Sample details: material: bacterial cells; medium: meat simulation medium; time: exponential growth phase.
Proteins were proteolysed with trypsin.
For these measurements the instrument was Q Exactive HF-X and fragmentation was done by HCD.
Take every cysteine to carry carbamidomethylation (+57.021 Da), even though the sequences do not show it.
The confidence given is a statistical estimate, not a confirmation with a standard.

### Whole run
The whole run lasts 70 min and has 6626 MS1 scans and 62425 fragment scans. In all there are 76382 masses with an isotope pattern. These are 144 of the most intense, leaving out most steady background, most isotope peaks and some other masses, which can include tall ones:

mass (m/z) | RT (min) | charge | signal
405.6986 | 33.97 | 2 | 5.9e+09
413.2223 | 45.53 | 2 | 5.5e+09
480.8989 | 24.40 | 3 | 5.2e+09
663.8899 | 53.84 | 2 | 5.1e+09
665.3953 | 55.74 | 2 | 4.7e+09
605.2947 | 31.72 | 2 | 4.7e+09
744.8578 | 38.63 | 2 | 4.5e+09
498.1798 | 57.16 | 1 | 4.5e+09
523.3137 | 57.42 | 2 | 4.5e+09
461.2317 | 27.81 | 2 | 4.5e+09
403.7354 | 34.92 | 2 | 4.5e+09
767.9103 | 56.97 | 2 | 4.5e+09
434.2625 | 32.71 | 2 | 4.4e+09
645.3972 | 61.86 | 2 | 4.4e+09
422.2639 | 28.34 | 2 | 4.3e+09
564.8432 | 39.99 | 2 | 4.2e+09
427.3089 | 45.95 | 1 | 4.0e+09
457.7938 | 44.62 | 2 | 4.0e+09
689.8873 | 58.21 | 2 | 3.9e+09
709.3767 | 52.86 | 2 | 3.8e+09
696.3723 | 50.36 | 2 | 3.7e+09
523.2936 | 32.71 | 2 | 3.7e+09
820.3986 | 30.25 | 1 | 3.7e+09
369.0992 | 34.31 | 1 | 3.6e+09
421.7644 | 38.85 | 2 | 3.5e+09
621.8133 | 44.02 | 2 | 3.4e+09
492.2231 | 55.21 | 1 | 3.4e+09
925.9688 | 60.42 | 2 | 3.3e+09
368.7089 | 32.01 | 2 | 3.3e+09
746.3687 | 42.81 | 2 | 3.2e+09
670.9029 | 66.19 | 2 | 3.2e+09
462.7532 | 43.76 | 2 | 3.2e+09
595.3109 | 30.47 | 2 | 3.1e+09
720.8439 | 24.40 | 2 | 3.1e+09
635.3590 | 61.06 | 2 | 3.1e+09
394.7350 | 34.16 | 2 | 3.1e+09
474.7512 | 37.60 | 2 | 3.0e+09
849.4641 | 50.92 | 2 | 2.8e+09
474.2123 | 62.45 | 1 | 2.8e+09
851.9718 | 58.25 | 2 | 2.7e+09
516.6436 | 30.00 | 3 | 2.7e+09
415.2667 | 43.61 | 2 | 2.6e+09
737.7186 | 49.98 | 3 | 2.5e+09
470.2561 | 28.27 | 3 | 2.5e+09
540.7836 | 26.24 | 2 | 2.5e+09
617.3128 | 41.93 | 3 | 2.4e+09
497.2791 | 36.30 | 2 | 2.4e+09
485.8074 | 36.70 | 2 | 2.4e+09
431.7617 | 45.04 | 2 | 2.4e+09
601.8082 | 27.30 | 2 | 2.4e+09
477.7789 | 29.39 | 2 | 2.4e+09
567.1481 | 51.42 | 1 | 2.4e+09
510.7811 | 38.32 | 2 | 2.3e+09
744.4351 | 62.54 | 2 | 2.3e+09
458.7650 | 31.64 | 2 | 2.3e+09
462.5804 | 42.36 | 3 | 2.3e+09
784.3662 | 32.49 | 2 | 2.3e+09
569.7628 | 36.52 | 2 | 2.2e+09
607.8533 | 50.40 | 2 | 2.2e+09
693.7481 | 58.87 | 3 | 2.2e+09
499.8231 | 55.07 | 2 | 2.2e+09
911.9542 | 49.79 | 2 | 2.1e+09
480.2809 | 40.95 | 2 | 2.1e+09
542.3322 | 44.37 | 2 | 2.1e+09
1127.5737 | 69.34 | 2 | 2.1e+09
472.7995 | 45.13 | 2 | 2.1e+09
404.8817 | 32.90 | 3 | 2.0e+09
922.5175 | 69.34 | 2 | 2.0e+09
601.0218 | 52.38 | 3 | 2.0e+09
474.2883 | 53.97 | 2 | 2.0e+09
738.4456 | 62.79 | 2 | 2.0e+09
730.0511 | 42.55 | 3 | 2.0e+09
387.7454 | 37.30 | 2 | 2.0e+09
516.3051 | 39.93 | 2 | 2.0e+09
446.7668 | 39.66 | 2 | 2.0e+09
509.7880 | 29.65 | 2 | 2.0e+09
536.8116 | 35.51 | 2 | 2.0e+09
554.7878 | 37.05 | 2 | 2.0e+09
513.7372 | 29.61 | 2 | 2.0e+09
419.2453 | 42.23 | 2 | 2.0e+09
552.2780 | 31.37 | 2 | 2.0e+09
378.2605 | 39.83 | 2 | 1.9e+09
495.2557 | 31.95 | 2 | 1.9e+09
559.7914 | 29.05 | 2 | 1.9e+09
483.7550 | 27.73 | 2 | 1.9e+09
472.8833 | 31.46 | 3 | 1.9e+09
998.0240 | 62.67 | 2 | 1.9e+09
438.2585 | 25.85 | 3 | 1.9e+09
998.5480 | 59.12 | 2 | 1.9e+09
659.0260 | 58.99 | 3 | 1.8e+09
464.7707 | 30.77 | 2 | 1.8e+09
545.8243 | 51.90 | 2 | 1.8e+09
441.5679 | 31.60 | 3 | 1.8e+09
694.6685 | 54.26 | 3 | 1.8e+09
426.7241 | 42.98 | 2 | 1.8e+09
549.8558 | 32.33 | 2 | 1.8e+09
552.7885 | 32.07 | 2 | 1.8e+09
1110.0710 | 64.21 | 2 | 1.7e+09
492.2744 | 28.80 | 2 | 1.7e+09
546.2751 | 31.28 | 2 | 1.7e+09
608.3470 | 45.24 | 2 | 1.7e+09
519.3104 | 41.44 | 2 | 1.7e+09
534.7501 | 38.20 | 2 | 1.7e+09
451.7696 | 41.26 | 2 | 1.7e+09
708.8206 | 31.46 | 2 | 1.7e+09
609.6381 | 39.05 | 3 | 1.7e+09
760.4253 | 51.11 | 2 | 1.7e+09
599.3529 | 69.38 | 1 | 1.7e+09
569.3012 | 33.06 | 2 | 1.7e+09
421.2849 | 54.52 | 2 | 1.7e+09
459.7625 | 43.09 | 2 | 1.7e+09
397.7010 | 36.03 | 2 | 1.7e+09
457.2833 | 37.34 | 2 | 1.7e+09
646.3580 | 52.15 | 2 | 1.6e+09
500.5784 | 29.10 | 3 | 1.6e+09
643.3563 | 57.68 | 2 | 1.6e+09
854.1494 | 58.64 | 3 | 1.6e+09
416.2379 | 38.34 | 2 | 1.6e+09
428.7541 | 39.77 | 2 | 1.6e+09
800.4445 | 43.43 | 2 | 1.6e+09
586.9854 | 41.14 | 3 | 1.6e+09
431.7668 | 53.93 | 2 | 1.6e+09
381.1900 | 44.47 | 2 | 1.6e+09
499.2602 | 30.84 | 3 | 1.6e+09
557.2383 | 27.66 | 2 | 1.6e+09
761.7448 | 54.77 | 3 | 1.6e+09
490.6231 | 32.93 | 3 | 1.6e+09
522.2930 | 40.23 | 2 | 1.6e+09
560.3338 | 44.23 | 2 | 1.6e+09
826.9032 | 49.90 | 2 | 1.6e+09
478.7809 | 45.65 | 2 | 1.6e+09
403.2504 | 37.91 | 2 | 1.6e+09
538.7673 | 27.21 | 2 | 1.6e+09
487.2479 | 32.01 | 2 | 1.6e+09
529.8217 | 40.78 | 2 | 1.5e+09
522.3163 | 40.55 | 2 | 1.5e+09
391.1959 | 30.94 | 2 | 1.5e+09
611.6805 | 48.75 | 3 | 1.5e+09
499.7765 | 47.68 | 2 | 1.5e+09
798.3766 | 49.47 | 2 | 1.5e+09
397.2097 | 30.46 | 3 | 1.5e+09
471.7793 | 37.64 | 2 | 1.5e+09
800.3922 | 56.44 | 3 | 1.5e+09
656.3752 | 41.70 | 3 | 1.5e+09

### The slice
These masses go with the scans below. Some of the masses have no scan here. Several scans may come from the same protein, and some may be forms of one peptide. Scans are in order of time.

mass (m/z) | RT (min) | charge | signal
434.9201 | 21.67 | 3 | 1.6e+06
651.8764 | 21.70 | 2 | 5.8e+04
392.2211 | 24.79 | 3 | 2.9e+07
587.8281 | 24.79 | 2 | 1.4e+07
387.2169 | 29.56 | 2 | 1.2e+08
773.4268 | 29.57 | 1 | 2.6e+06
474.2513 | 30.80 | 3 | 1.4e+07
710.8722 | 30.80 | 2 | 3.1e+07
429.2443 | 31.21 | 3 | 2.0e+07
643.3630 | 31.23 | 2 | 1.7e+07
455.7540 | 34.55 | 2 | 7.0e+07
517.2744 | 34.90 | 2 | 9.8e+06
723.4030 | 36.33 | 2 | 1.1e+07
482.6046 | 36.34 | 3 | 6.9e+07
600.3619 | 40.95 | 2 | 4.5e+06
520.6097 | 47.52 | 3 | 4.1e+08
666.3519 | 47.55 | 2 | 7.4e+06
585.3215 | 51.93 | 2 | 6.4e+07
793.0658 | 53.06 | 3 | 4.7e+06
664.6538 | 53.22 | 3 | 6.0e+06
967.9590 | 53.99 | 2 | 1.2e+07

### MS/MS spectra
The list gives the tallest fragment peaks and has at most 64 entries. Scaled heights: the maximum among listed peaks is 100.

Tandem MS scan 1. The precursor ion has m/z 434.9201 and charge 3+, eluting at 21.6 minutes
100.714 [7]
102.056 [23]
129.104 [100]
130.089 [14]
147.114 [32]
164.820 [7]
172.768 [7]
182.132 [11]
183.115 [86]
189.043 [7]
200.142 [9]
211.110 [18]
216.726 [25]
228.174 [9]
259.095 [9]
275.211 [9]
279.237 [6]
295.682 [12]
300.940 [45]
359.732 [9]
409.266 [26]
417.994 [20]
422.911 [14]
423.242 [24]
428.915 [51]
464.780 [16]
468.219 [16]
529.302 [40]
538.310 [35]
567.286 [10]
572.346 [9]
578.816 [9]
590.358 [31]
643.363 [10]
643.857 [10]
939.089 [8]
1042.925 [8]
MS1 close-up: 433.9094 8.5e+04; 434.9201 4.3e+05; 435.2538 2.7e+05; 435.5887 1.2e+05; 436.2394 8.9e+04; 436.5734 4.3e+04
Assignments: 102.056 is imm(E); 129.104 is y(1)-H2O; 130.089 is y(1)-NH3; 147.114 is y(1); 200.142 is a(2); 211.110 is b(2)-NH3; 228.174 is internal VK; 259.095 is internal EE; 275.211 is y(2); 295.682 is y(5)++; 359.732 is y(6)++; 409.266 is y(7)++; 428.915 is parent-H2O+++; 464.780 is y(8)-H2O++; 468.219 is b(4)-H2O; 529.302 is y(9)-H2O++; 538.310 is y(9)++; 567.286 is b(5)-H2O; 572.346 is y(5)-H2O; 578.816 is b(10)++; 590.358 is y(5)
First choice: QVEEVKSEVKK
Confidence in the match: very high, 99%
Source protein: YtxH domain-containing protein (RAK27_06805, A0AAW9K207)

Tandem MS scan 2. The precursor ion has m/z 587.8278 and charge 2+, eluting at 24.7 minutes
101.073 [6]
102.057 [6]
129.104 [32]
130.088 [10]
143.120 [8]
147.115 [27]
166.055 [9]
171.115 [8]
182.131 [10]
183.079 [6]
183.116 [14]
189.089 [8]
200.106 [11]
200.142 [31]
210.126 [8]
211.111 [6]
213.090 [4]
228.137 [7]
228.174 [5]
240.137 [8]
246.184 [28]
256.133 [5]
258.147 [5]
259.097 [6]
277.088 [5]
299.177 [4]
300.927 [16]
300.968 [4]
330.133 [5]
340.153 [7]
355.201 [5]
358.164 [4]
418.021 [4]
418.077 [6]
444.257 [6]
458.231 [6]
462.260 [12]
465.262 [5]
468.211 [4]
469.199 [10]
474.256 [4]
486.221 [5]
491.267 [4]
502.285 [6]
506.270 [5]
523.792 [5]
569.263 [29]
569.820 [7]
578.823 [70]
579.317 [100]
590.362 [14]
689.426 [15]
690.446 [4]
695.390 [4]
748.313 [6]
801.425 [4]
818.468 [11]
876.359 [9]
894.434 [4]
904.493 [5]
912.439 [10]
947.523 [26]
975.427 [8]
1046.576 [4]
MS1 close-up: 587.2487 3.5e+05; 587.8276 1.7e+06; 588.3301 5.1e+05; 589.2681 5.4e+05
Against scan 1, this peptide measures about 128.10 Da lighter. Recurring here: scan 1's y(1). Shifted by that mass, divided by the ion's charge: scan 1's y(5) to 462.260 (y(4) here), y(9)++ to 474.256 (y(8)++ here).
Assignments: 101.073 is a(1); 102.057 is imm(E); 129.104 is y(1)-H2O; 130.088 is y(1)-NH3; 147.115 is y(1); 200.142 is a(2); 210.126 is b(2)-H2O; 211.111 is b(2)-NH3; 228.137 is b(2); 228.174 is y(2)-H2O; 246.184 is y(2); 259.097 is internal EE; 340.153 is b(3)-NH3; 358.164 is internal VEE; 444.257 is y(4)-H2O; 458.231 is a(4); 462.260 is y(4); 465.262 is y(8)-H2O++; 468.211 is b(4)-H2O; 469.199 is b(4)-NH3; 474.256 is y(8)++; 486.221 is b(4); 523.792 is y(9)++; 578.823 is parent-H2O++; 579.317 is parent-NH3++; 590.362 is y(5); 689.426 is y(6); 695.390 is b(6)-H2O; 801.425 is y(7)-NH3; 818.468 is y(7); 912.439 is b(8)-NH3; 947.523 is y(8); 1046.576 is y(9)
First choice: QVEEVKSEVK
Confidence in the match: very high, 99%
Source protein: YtxH domain-containing protein (RAK27_06805, A0AAW9K207)

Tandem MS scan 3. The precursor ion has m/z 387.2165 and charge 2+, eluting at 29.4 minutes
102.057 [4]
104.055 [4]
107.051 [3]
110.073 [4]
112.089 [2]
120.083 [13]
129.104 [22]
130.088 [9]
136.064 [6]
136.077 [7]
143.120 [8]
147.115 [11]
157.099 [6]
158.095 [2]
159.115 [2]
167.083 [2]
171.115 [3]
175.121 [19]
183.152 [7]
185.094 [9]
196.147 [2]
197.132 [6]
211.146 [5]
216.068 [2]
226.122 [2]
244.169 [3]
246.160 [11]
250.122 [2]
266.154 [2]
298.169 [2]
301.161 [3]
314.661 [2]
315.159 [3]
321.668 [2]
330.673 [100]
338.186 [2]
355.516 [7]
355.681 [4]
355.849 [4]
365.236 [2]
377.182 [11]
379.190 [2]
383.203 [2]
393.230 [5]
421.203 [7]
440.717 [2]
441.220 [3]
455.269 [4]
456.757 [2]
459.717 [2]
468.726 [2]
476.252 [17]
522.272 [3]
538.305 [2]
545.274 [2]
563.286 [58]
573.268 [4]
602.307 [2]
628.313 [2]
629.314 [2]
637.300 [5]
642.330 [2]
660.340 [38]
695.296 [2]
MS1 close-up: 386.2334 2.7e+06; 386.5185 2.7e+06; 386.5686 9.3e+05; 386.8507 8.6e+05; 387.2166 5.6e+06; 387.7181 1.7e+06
Assignments: 112.089 is imm(R-NH3); 157.099 is internal PS-CO; 158.095 is y(1)-NH3; 167.083 is internal PS-H2O; 175.121 is y(1); 183.152 is a(2); 185.094 is internal PS; 211.146 is b(2); 321.668 is y(6)-H2O++; 330.673 is y(6)++; 377.182 is y(3); 476.252 is y(4); 545.274 is y(5)-H2O; 563.286 is y(5); 642.330 is y(6)-H2O; 660.340 is y(6)
First choice: IPSVSDR
Confidence in the match: very high, 99%
Source protein: Helix-turn-helix domain-containing protein (RAK27_06970, A0AAW9K4V6)

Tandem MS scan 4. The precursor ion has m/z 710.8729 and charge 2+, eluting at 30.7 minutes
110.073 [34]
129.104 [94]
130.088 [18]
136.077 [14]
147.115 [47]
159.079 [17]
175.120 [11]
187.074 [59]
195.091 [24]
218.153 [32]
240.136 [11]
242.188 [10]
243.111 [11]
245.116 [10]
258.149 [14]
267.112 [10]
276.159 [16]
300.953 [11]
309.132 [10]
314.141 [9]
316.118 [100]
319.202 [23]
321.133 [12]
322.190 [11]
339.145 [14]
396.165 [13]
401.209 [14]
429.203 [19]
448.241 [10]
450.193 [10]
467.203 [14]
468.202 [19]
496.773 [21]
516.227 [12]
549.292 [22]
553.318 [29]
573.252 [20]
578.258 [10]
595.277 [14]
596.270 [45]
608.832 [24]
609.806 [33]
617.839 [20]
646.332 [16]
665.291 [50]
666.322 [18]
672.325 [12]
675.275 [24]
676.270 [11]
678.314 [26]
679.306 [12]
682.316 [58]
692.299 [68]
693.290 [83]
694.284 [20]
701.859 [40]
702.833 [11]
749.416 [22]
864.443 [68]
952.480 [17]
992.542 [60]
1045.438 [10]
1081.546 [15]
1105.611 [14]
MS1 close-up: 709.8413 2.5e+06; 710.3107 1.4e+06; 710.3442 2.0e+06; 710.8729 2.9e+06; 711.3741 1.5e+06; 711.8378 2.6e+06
Assignments: 129.104 is y(1)-H2O; 130.088 is y(1)-NH3; 147.115 is y(1); 159.079 is a(2); 187.074 is b(2); 218.153 is y(2); 242.188 is internal IK; 316.118 is b(3); 319.202 is y(3); 401.209 is a(4); 429.203 is b(4); 448.241 is y(4); 496.773 is y(9)++; 549.292 is y(5); 553.318 is y(10)++; 608.832 is y(11)-H2O++; 617.839 is y(11)++; 672.325 is b(6); 701.859 is parent-H2O++; 749.416 is y(7); 864.443 is y(8); 992.542 is y(9); 1105.611 is y(10)
First choice: GEEIKDTVTETAK
Confidence in the match: very high, 99%
Source protein: YtxH domain-containing protein (RAK27_06805, A0AAW9K207)

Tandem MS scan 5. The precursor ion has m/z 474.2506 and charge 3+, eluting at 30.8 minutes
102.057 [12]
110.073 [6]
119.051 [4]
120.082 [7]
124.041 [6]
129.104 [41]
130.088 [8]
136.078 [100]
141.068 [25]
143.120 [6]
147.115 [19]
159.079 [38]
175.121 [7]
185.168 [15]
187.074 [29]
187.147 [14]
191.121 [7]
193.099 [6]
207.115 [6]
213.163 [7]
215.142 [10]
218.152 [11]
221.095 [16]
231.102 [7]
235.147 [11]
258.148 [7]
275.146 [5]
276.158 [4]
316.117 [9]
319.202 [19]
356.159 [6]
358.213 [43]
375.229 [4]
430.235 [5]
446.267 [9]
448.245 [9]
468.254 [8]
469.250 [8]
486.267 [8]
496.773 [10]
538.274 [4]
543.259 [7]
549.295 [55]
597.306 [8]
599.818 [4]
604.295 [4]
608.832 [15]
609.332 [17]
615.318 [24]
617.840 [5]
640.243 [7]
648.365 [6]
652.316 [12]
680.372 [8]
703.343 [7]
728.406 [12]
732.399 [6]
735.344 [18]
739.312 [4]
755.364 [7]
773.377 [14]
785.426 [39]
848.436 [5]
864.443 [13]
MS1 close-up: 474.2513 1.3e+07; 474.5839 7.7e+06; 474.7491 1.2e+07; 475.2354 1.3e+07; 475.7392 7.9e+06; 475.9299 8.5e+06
The same neutral mass as scan 4, in a different charge state and at about the same time. Shared peaks include that scan's y(1), y(2), y(3), y(4), y(5), y(8), y(9)++ and y(11)++.
Assignments: 102.057 is imm(E); 129.104 is y(1)-H2O; 130.088 is y(1)-NH3; 147.115 is y(1); 159.079 is a(2); 187.074 is b(2); 218.152 is y(2); 316.117 is b(3); 319.202 is y(3); 430.235 is y(4)-H2O; 448.245 is y(4); 496.773 is y(9)++; 543.259 is b(10)-NH3++; 549.295 is y(5); 608.832 is y(11)-H2O++; 609.332 is y(11)-H2O++ 13C; 617.840 is y(11)++; 648.365 is y(6); 755.364 is b(7)-H2O; 773.377 is b(7); 864.443 is y(8)
First choice: GEEIKDTVTETAK
Confidence in the match: very high, 99%
Source protein: YtxH domain-containing protein (RAK27_06805, A0AAW9K207)
Likely interfering peptide: YGIEQPGGK, charge 2, m/z 474.75; its peaks: 221.095 is b(2); 358.213 is y(4); 615.318 is y(6); 728.406 is y(7); 785.426 is y(8)

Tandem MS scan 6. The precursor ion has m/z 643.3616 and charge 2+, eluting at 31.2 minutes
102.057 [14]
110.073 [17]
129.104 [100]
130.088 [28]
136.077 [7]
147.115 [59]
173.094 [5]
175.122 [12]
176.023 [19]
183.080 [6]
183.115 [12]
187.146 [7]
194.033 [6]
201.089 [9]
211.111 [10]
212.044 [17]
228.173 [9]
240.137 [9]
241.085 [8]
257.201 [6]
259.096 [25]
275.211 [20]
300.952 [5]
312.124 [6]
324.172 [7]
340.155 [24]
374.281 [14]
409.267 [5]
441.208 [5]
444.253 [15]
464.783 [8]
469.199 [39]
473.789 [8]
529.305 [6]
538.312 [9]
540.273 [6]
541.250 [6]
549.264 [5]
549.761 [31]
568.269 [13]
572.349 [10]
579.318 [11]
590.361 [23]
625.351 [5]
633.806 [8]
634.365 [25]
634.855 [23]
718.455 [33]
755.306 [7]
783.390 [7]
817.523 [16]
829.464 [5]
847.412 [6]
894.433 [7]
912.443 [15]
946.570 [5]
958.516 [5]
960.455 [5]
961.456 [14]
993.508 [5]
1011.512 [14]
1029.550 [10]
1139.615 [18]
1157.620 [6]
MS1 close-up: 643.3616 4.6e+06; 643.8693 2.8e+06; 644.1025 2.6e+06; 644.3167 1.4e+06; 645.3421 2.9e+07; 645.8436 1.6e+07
Against scan 1, this peptide measures about 17.03 Da lighter. The peaks in common include that scan's y(1), y(2), y(5), y(7)++ and y(9)++.
Assignments: 102.057 is imm(E); 129.104 is y(1)-H2O; 130.088 is y(1)-NH3; 147.115 is y(1); 183.115 is a(2); 211.111 is b(2); 228.173 is internal VK; 241.085 is internal EE-H2O; 257.201 is y(2)-H2O; 259.096 is internal EE; 275.211 is y(2); 340.155 is b(3); 374.281 is y(3); 409.267 is y(7)++; 444.253 is internal EVKS; 464.783 is y(8)-H2O++; 469.199 is b(4); 473.789 is y(8)++; 529.305 is y(9)-H2O++; 538.312 is y(9)++; 540.273 is a(5); 568.269 is b(5); 572.349 is y(5)-H2O; 590.361 is y(5); 634.855 is parent-NH3++; 718.455 is y(6); 817.523 is y(7); 894.433 is b(8)-H2O; 912.443 is b(8); 946.570 is y(8); 993.508 is b(9)-H2O; 1011.512 is b(9); 1139.615 is b(10)
First choice: (pyro)-QVEEVKSEVKK
Confidence in the match: very high, 99%
Source protein: YtxH domain-containing protein (RAK27_06805, A0AAW9K207)

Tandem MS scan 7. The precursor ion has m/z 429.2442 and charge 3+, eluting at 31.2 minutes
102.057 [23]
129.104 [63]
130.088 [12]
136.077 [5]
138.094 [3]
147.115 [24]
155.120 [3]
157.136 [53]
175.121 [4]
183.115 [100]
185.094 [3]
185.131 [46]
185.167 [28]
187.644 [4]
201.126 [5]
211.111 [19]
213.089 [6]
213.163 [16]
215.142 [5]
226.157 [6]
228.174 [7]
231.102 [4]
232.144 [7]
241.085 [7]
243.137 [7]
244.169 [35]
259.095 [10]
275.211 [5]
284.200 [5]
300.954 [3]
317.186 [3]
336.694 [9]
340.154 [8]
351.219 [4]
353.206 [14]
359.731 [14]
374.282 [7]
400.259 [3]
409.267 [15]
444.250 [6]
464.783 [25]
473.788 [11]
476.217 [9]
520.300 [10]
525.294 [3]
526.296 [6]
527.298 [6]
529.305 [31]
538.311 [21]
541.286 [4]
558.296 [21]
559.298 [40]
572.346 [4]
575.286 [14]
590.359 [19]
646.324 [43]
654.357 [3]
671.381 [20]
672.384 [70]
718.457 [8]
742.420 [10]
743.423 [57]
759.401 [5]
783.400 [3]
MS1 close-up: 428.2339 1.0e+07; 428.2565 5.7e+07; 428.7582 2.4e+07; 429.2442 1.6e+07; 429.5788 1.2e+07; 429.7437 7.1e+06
The same neutral mass as scan 6, in a different charge state and at about the same time. Recurring here: scan 6's y(1), y(2), y(3), y(5), y(6), y(7)++, y(8)++ and y(9)++.
Assignments: 102.057 is imm(E); 129.104 is y(1)-H2O; 130.088 is y(1)-NH3; 147.115 is y(1); 183.115 is a(2); 187.644 is y(3)++; 211.111 is b(2); 275.211 is y(2); 340.154 is b(3); 351.219 is y(6)-NH3++; 359.731 is y(6)++; 374.282 is y(3); 400.259 is y(7)-H2O++; 409.267 is y(7)++; 444.250 is internal EVKS; 464.783 is y(8)-H2O++; 473.788 is y(8)++; 529.305 is y(9)-H2O++; 538.311 is y(9)++; 572.346 is y(5)-H2O; 590.359 is y(5); 718.457 is y(6); 783.400 is b(7)
First choice: (pyro)-QVEEVKSEVKK
Confidence in the match: very high, 99%
Source protein: YtxH domain-containing protein (RAK27_06805, A0AAW9K207)

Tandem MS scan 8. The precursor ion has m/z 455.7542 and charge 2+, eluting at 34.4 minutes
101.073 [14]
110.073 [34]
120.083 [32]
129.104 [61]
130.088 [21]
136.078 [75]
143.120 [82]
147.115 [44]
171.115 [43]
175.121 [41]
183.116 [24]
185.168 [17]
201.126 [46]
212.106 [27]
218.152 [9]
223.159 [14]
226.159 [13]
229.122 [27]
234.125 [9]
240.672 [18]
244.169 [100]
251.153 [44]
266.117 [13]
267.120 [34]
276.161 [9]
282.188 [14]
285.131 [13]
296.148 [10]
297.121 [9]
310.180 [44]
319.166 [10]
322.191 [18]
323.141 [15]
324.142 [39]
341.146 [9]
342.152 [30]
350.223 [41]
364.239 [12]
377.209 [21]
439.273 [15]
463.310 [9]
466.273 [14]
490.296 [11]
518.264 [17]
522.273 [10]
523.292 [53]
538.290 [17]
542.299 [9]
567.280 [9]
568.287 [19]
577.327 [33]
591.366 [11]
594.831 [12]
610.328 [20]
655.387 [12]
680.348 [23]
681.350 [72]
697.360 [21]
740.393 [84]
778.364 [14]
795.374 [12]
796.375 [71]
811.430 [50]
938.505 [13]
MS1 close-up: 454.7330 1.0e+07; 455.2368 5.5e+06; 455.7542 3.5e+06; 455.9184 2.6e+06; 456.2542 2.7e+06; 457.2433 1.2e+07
Assignments: 129.104 is y(1)-H2O; 130.088 is y(1)-NH3; 136.078 is imm(Y); 143.120 is a(2); 147.115 is y(1); 171.115 is b(2); 276.161 is y(2); 377.209 is y(3); 490.296 is y(4); 577.327 is y(5); 740.393 is y(6); 811.430 is y(7)
First choice: VAYSLTEK
Confidence in the match: very high, 99%
Source protein: Helix-turn-helix domain-containing protein (RAK27_06970, A0AAW9K4V6)

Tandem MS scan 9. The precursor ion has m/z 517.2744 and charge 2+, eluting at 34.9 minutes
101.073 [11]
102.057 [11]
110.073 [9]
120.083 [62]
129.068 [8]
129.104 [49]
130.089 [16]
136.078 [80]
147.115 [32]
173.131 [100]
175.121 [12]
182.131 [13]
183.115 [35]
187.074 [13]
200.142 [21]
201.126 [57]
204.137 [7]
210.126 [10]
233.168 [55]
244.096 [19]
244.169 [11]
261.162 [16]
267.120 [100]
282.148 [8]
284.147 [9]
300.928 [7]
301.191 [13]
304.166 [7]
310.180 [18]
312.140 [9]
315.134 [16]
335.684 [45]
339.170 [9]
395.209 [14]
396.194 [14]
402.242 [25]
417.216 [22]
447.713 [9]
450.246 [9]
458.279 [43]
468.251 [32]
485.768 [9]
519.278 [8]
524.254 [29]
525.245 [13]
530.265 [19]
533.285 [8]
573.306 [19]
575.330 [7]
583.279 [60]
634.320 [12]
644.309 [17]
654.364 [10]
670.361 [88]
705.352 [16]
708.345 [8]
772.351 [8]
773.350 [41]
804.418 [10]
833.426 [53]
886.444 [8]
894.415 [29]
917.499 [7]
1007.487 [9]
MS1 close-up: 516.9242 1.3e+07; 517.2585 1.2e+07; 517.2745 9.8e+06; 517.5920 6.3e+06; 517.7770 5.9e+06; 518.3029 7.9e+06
Assignments: 136.078 is imm(Y); 173.131 is a(2); 175.121 is y(1); 183.115 is b(2)-H2O; 201.126 is b(2); 335.684 is y(6)++; 417.216 is y(7)++; 458.279 is y(4); 573.306 is y(5); 670.361 is y(6); 833.426 is y(7)
First choice: TVYPDSPVR
Confidence in the match: very high, 99%
Source protein: Helix-turn-helix domain-containing protein (RAK27_06970, A0AAW9K4V6)

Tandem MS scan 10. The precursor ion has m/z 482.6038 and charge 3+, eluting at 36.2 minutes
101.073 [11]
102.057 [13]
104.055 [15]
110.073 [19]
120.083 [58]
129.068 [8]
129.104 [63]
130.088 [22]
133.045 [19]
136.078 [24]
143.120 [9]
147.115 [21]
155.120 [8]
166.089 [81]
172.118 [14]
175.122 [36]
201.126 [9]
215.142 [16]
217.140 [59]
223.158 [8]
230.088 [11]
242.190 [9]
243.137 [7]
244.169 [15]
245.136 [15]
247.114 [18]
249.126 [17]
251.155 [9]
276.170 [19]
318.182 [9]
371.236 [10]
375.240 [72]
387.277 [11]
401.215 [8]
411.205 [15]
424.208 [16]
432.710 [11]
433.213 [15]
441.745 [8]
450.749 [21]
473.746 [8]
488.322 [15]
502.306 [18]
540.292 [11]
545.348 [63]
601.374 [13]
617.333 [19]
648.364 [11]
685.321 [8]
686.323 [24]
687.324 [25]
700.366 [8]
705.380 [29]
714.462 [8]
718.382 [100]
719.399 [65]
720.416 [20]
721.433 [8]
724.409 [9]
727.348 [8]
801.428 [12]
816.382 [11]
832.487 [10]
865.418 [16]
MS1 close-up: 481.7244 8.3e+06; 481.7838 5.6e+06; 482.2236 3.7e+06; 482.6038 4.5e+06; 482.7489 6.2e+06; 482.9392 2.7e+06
Assignments: 101.073 is imm(Q); 102.057 is imm(E); 133.045 is imm(C(cam)); 175.122 is y(1); 242.190 is b(2); 276.170 is y(2); 371.236 is b(3); 375.240 is y(3); 488.322 is y(4); 545.348 is y(5); 705.380 is y(6)
First choice: LKELEQCGIVTR
Confidence in the match: very high, 99%
Source protein: Helix-turn-helix domain-containing protein (RAK27_06970, A0AAW9K4V6)
Likely interfering peptide: VM(ox)TDDVIR, charge 2, m/z 482.75; its peaks: 247.114 is b(2); 387.277 is y(3); 502.306 is y(4); 617.333 is y(5); 718.382 is y(6); 865.418 is y(7)

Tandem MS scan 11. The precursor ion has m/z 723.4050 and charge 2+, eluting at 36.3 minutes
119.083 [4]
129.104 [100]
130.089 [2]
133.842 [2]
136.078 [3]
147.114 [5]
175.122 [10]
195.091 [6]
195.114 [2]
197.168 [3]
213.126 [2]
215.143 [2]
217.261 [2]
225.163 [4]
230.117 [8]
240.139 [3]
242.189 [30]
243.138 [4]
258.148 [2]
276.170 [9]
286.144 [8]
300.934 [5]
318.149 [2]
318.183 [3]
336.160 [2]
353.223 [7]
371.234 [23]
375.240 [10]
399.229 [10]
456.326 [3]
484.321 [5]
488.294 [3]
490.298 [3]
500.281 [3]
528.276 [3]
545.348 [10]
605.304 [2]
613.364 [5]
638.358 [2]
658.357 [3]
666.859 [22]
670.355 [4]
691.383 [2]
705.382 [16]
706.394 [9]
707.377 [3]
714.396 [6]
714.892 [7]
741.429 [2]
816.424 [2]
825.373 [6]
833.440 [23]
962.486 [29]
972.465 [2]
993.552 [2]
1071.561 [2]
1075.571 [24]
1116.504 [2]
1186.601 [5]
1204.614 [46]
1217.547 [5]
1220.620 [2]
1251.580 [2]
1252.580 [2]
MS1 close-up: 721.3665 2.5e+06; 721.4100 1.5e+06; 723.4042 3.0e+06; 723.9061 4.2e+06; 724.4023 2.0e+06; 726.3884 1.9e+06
Same neutral mass as scan 10, at another charge and at about the same time. Recurring here: scan 10's b(2), b(3), y(1), y(2), y(3), y(5) and y(6).
Assignments: 175.122 is y(1); 215.143 is internal EL-CO; 225.163 is b(2)-NH3; 240.139 is internal KE-H2O; 242.189 is b(2); 243.138 is internal EL; 258.148 is internal KE; 276.170 is y(2); 353.223 is b(3)-H2O; 371.234 is b(3); 375.240 is y(3); 456.326 is a(4); 484.321 is b(4); 500.281 is internal KELE; 545.348 is y(5); 613.364 is b(5); 666.859 is y(11)++; 705.382 is y(6); 714.396 is parent-H2O++; 714.892 is parent-NH3++; 741.429 is b(6); 833.440 is y(7); 962.486 is y(8); 1071.561 is b(9); 1075.571 is y(9); 1186.601 is y(10)-H2O; 1204.614 is y(10)
First choice: LKELEQCGIVTR
Confidence in the match: very high, 99%
Source protein: Helix-turn-helix domain-containing protein (RAK27_06970, A0AAW9K4V6)

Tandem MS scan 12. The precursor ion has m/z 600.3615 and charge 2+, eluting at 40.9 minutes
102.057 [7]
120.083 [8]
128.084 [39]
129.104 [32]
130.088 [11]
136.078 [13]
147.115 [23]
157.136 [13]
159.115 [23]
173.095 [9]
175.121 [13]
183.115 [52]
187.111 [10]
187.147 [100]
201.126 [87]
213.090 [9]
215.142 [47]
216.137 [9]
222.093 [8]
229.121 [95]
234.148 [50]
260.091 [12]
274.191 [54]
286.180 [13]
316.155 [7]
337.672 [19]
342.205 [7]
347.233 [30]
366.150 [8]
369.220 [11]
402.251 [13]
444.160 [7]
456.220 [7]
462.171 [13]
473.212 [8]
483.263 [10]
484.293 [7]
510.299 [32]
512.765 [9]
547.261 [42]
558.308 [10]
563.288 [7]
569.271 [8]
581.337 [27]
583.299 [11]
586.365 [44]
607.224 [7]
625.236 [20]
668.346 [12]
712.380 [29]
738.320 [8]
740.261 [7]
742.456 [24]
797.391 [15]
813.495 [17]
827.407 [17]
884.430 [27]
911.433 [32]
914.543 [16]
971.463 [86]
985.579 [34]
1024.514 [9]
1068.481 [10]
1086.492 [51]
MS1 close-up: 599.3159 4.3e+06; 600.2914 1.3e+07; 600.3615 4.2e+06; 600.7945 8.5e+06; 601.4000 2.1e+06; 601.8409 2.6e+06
Assignments: nothing assigned
First choice: no reliable match

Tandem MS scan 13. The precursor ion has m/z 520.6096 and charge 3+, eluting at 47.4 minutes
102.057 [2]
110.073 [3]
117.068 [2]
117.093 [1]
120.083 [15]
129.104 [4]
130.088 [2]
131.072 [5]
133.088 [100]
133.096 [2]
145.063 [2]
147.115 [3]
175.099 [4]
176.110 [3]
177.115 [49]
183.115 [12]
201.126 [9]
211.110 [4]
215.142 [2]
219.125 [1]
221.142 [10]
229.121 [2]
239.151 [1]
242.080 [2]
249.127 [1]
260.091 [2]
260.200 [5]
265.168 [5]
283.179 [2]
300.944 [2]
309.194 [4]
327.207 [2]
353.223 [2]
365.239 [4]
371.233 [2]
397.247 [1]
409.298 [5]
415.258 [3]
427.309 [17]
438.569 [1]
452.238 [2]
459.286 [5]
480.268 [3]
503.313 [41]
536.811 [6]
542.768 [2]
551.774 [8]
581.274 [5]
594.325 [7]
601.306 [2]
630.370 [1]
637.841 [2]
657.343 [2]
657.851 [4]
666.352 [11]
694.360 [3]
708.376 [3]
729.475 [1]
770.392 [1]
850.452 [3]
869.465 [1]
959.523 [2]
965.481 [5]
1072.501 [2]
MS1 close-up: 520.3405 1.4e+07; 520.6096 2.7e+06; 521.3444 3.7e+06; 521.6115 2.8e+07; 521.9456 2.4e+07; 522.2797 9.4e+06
Assignments: 102.057 is a(1); 129.104 is y(1)-H2O; 130.088 is y(1)-NH3; 147.115 is y(1); 201.126 is a(2); 211.110 is b(2)-H2O; 229.121 is b(2); 260.200 is y(2); 365.239 is y(6)++; 371.233 is y(3)-H2O; 480.268 is y(8)++; 536.811 is y(9)++; 594.325 is y(10)++; 637.841 is y(11)++; 657.343 is y(12)-H2O++; 666.352 is y(12)++; 729.475 is y(6); 959.523 is y(8)
First choice: EVGSDLDDIRAELK
Confidence in the match: very high, 99%
Source protein: YtxH domain-containing protein (RAK27_06805, A0AAW9K207)

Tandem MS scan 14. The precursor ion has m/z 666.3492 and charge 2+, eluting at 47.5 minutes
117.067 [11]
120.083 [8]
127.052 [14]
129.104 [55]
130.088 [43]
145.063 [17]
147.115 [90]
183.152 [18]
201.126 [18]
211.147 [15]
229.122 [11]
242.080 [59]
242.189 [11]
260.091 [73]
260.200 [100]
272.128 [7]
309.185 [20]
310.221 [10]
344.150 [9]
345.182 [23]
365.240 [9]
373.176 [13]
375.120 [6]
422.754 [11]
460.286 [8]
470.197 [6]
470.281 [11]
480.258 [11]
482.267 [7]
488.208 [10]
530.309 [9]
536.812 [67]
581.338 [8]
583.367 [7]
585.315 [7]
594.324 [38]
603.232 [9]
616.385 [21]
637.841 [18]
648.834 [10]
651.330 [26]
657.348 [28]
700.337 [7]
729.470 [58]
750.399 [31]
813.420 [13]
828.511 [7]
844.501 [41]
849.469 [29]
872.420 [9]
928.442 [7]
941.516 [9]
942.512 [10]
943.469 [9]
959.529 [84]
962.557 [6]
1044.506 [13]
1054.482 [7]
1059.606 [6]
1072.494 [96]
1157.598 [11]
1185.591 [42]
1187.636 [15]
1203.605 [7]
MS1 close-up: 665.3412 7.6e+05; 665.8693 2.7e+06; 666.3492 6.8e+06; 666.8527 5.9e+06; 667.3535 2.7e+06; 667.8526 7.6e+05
Against scan 13, the neutral mass is about 228.12 Da lighter. The two peak together, so the shorter may have broken off the longer in the ion source. Shared peaks include that scan's y(1), y(2), y(6), y(6)++, y(8), y(9)++, y(10)++ and y(11)++.
Assignments: 117.067 is a(2); 127.052 is b(2)-H2O; 129.104 is y(1)-H2O; 130.088 is y(1)-NH3; 145.063 is b(2); 147.115 is y(1); 201.126 is internal DL-CO; 229.122 is internal DL; 242.080 is b(3)-H2O; 242.189 is y(2)-H2O; 260.091 is b(3); 260.200 is y(2); 344.150 is internal DLD; 345.182 is a(4); 365.240 is y(6)++; 373.176 is b(4); 422.754 is y(7)++; 460.286 is y(4); 470.197 is b(5)-H2O; 470.281 is internal IRAE; 488.208 is b(5); 536.812 is y(9)++; 585.315 is y(10)-H2O++; 594.324 is y(10)++; 603.232 is b(6); 616.385 is y(5); 637.841 is y(11)++; 657.348 is parent-H2O++; 729.470 is y(6); 844.501 is y(7); 872.420 is b(8); 941.516 is y(8)-H2O; 942.512 is y(8)-H2O 13C; 943.469 is b(9); 959.529 is y(8); 1044.506 is a(10); 1072.494 is b(10); 1157.598 is a(11); 1185.591 is b(11); 1187.636 is y(10)
First choice: GSDLDDIRAELK
Confidence in the match: very high, 99%
Source protein: YtxH domain-containing protein (RAK27_06805, A0AAW9K207)

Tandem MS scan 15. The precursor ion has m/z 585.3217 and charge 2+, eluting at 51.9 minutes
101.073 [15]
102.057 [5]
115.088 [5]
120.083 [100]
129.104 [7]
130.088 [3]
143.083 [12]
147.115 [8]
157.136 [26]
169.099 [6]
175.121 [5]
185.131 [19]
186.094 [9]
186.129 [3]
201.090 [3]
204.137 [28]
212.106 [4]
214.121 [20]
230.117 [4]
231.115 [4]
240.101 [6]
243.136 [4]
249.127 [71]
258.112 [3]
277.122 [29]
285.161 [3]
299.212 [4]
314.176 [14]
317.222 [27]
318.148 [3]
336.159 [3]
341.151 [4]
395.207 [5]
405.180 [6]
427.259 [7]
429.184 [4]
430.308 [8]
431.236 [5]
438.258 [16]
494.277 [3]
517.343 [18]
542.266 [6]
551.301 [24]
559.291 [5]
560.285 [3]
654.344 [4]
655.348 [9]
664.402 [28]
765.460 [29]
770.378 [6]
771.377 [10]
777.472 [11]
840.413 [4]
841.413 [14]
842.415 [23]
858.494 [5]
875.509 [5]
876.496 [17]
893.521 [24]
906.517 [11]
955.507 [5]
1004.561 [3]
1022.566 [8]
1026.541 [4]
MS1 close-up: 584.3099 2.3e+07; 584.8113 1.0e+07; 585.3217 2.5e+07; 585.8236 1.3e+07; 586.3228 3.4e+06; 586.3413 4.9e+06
Assignments: 101.073 is imm(Q); 102.057 is imm(E); 120.083 is imm(F); 129.104 is y(1)-H2O; 130.088 is y(1)-NH3; 147.115 is y(1); 204.137 is y(2); 212.106 is internal QT-H2O; 230.117 is internal QT; 240.101 is internal EQ-H2O; 249.127 is a(2); 258.112 is internal EQ; 277.122 is b(2); 299.212 is y(3)-H2O; 317.222 is y(3); 318.148 is internal TFS-H2O; 336.159 is internal TFS; 405.180 is b(3); 430.308 is y(4); 438.258 is y(8)-H2O++; 517.343 is y(5); 765.460 is y(7); 875.509 is y(8)-H2O; 876.496 is y(8)-NH3; 893.521 is y(8); 1004.561 is y(9)-H2O; 1022.566 is y(9)
First choice: FEQTFSILGK
Confidence in the match: very high, 99%
Source protein: Helix-turn-helix domain-containing protein (RAK27_06970, A0AAW9K4V6)

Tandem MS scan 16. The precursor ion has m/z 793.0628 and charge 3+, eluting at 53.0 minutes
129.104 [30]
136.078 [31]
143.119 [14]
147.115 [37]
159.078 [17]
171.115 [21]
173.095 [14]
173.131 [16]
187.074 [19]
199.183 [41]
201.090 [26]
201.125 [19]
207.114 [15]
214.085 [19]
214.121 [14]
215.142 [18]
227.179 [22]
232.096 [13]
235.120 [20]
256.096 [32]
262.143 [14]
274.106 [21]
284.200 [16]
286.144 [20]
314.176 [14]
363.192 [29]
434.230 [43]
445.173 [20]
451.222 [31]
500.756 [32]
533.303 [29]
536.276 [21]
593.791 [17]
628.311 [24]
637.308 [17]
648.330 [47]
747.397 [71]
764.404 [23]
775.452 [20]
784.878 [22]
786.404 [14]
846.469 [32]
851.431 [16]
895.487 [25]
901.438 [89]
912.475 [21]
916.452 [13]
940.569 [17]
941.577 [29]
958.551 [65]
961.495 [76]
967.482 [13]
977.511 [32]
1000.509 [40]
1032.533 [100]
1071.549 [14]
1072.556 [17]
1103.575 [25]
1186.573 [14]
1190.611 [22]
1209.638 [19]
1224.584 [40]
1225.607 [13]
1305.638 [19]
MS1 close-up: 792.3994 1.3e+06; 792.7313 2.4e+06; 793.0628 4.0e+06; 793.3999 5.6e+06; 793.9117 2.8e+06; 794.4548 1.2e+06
Assignments: 129.104 is y(1)-H2O; 143.119 is internal VA-CO; 147.115 is y(1); 159.078 is internal AS; 171.115 is internal VA; 173.095 is a(2); 187.074 is internal DA; 201.090 is b(2); 256.096 is internal DAS-H2O; 262.143 is y(2); 274.106 is internal DAS; 286.144 is internal ADV; 314.176 is b(3); 363.192 is y(3); 434.230 is y(4); 451.222 is b(9)++; 500.756 is b(10)++; 533.303 is y(5); 536.276 is b(11)++; 593.791 is b(12)++; 637.308 is b(13)++; 648.330 is y(6); 747.397 is y(7); 786.404 is b(8); 846.469 is y(8); 901.438 is b(9); 961.495 is y(9); 1000.509 is b(10); 1032.533 is y(10); 1071.549 is b(11); 1072.556 is b(11) 13C; 1103.575 is y(11); 1186.573 is b(12); 1190.611 is y(12); 1305.638 is y(13)
First choice: AELKDASADVADSAADVVDVATDK with an M+1 precursor
Confidence in the match: very high, 99%
Source protein: YtxH domain-containing protein (RAK27_06805, A0AAW9K207)

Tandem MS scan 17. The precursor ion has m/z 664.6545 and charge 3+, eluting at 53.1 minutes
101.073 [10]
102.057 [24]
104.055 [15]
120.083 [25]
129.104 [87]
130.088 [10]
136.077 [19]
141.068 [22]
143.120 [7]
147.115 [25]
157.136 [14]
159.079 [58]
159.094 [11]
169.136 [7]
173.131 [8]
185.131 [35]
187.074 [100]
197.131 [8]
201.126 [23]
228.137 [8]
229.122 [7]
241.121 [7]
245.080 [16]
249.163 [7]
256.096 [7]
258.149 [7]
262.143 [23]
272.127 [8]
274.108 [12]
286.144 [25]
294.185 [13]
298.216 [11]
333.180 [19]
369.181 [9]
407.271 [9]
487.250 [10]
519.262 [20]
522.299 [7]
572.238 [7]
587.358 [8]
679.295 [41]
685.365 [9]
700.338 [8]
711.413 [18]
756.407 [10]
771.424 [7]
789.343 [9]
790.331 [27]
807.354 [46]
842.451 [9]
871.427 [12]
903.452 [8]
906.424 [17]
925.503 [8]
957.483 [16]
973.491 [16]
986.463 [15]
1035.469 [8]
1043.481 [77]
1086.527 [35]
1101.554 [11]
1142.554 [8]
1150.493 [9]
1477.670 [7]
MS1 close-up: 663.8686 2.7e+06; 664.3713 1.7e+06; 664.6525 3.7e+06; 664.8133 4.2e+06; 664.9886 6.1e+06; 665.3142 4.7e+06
Assignments: 101.073 is imm(Q); 102.057 is imm(E); 104.055 is imm(M); 129.104 is y(1)-H2O; 130.088 is y(1)-NH3; 147.115 is y(1); 159.079 is a(2); 159.094 is imm(W); 169.136 is internal PV-CO; 173.131 is internal SL-CO; 187.074 is b(2); 197.131 is internal PV; 201.126 is internal SL; 228.137 is internal VQ; 229.122 is internal EV; 245.080 is internal DE; 256.096 is b(3)-H2O; 258.149 is b(5)++; 262.143 is y(2); 274.108 is b(3); 333.180 is y(3); 369.181 is b(4)-H2O; 519.262 is y(4); 679.295 is y(5); 711.413 is b(7); 789.343 is y(6)-H2O; 790.331 is y(6)-NH3; 807.354 is y(6); 842.451 is b(8); 906.424 is y(7); 957.483 is b(9); 1035.469 is y(8); 1086.527 is b(10); 1150.493 is y(9); 1477.670 is y(12)
First choice: GESLKPVMDEVQCWADK
Confidence in the match: very high, 99%
Source protein: Helix-turn-helix domain-containing protein (RAK27_06970, A0AAW9K4V6)
Likely interfering peptide: DAVGDDAYDIFK, charge 2, m/z 664.81; its peaks: 286.144 is b(3); 294.185 is y(2); 407.271 is y(3); 522.299 is y(4); 685.365 is y(5); 756.407 is y(6); 871.427 is y(7); 986.463 is y(8); 1043.481 is y(9); 1142.554 is y(10)

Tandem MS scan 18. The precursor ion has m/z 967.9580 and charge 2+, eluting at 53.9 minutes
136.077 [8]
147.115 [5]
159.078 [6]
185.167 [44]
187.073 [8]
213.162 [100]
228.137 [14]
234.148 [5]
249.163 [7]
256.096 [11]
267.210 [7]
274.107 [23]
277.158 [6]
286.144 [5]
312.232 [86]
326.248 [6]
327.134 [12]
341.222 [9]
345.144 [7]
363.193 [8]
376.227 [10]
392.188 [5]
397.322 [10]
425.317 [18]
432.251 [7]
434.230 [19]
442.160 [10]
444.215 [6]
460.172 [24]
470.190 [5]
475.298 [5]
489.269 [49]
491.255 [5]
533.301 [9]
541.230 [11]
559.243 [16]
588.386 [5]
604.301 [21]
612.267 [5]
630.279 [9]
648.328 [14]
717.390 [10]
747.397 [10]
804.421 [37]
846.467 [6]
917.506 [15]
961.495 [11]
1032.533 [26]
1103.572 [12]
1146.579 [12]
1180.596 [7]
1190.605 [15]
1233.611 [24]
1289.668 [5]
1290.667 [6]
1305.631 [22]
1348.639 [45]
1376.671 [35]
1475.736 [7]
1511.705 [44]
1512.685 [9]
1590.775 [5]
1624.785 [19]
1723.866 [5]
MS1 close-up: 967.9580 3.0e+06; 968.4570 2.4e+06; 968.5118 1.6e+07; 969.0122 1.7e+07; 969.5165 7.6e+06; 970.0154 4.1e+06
Assignments: 147.115 is y(1); 159.078 is a(2); 187.073 is b(2); 256.096 is b(3)-H2O; 274.107 is b(3); 286.144 is internal ADV; 327.134 is b(4)-H2O; 345.144 is b(4); 363.193 is y(3); 434.230 is y(4); 442.160 is b(5)-H2O; 460.172 is b(5); 533.301 is y(5); 541.230 is b(6)-H2O; 559.243 is b(6); 612.267 is b(7)-H2O; 630.279 is b(7); 648.328 is y(6); 747.397 is y(7); 846.467 is y(8); 961.495 is y(9); 1032.533 is y(10); 1103.572 is y(11); 1190.605 is y(12); 1305.631 is y(13); 1376.671 is y(14); 1475.736 is y(15); 1590.775 is y(16)
First choice: DASADVADSAADVVDVATDK
Confidence in the match: very high, 99%
Source protein: YtxH domain-containing protein (RAK27_06805, A0AAW9K207)
Likely interfering peptide: LVVLYDSNDISLDGPTSK, charge 2, m/z 968.51; its peaks: 213.162 is b(2); 234.148 is y(2); 312.232 is b(3); 425.317 is b(4); 432.251 is y(4); 489.269 is y(5); 588.386 is b(5); 604.301 is y(6); 717.390 is y(7); 804.421 is y(8); 917.506 is y(9); 1146.579 is y(11); 1233.611 is y(12); 1348.639 is y(13); 1511.705 is y(14); 1624.785 is y(15); 1723.866 is y(16)

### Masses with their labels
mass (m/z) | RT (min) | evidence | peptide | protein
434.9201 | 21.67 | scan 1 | QVEEVKSEVKK | YtxH domain-containing protein (A0AAW9K207)
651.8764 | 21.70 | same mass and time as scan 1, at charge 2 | QVEEVKSEVKK | YtxH domain-containing protein (A0AAW9K207)
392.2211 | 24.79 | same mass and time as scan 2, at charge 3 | QVEEVKSEVK | YtxH domain-containing protein (A0AAW9K207)
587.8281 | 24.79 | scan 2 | QVEEVKSEVK | YtxH domain-containing protein (A0AAW9K207)
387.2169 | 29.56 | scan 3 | IPSVSDR | Helix-turn-helix domain-containing protein (A0AAW9K4V6)
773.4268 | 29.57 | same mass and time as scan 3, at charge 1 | IPSVSDR | Helix-turn-helix domain-containing protein (A0AAW9K4V6)
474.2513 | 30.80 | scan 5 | GEEIKDTVTETAK | YtxH domain-containing protein (A0AAW9K207)
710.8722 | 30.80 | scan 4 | GEEIKDTVTETAK | YtxH domain-containing protein (A0AAW9K207)
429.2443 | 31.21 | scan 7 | (pyro)-QVEEVKSEVKK | YtxH domain-containing protein (A0AAW9K207)
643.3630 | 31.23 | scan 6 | (pyro)-QVEEVKSEVKK | YtxH domain-containing protein (A0AAW9K207)
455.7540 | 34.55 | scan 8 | VAYSLTEK | Helix-turn-helix domain-containing protein (A0AAW9K4V6)
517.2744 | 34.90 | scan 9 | TVYPDSPVR | Helix-turn-helix domain-containing protein (A0AAW9K4V6)
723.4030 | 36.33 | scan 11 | LKELEQCGIVTR | Helix-turn-helix domain-containing protein (A0AAW9K4V6)
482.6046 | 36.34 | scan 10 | LKELEQCGIVTR | Helix-turn-helix domain-containing protein (A0AAW9K4V6)
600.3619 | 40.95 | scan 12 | unknown | -
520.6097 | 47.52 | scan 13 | EVGSDLDDIRAELK | YtxH domain-containing protein (A0AAW9K207)
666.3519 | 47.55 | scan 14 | GSDLDDIRAELK | YtxH domain-containing protein (A0AAW9K207)
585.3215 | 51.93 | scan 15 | FEQTFSILGK | Helix-turn-helix domain-containing protein (A0AAW9K4V6)
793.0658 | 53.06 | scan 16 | AELKDASADVADSAADVVDVATDK with an M+1 precursor | YtxH domain-containing protein (A0AAW9K207)
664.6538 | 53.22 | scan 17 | GESLKPVMDEVQCWADK | Helix-turn-helix domain-containing protein (A0AAW9K4V6)
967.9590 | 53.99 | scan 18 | DASADVADSAADVVDVATDK | YtxH domain-containing protein (A0AAW9K207)

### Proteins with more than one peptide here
- Scans 1, 2, 4, 5, 6, 7, 13, 14, 16 and 18: 7 peptides of YtxH domain-containing protein (RAK27_06805, A0AAW9K207). These scans cover residues 94-140 and 167-177 of its 177 residues.
- Scans 3, 8, 9, 10, 11, 15 and 17: 6 peptides of Helix-turn-helix domain-containing protein (RAK27_06970, A0AAW9K4V6). These scans cover residues 17-26, 50-56 and 62-107 of its 110 residues.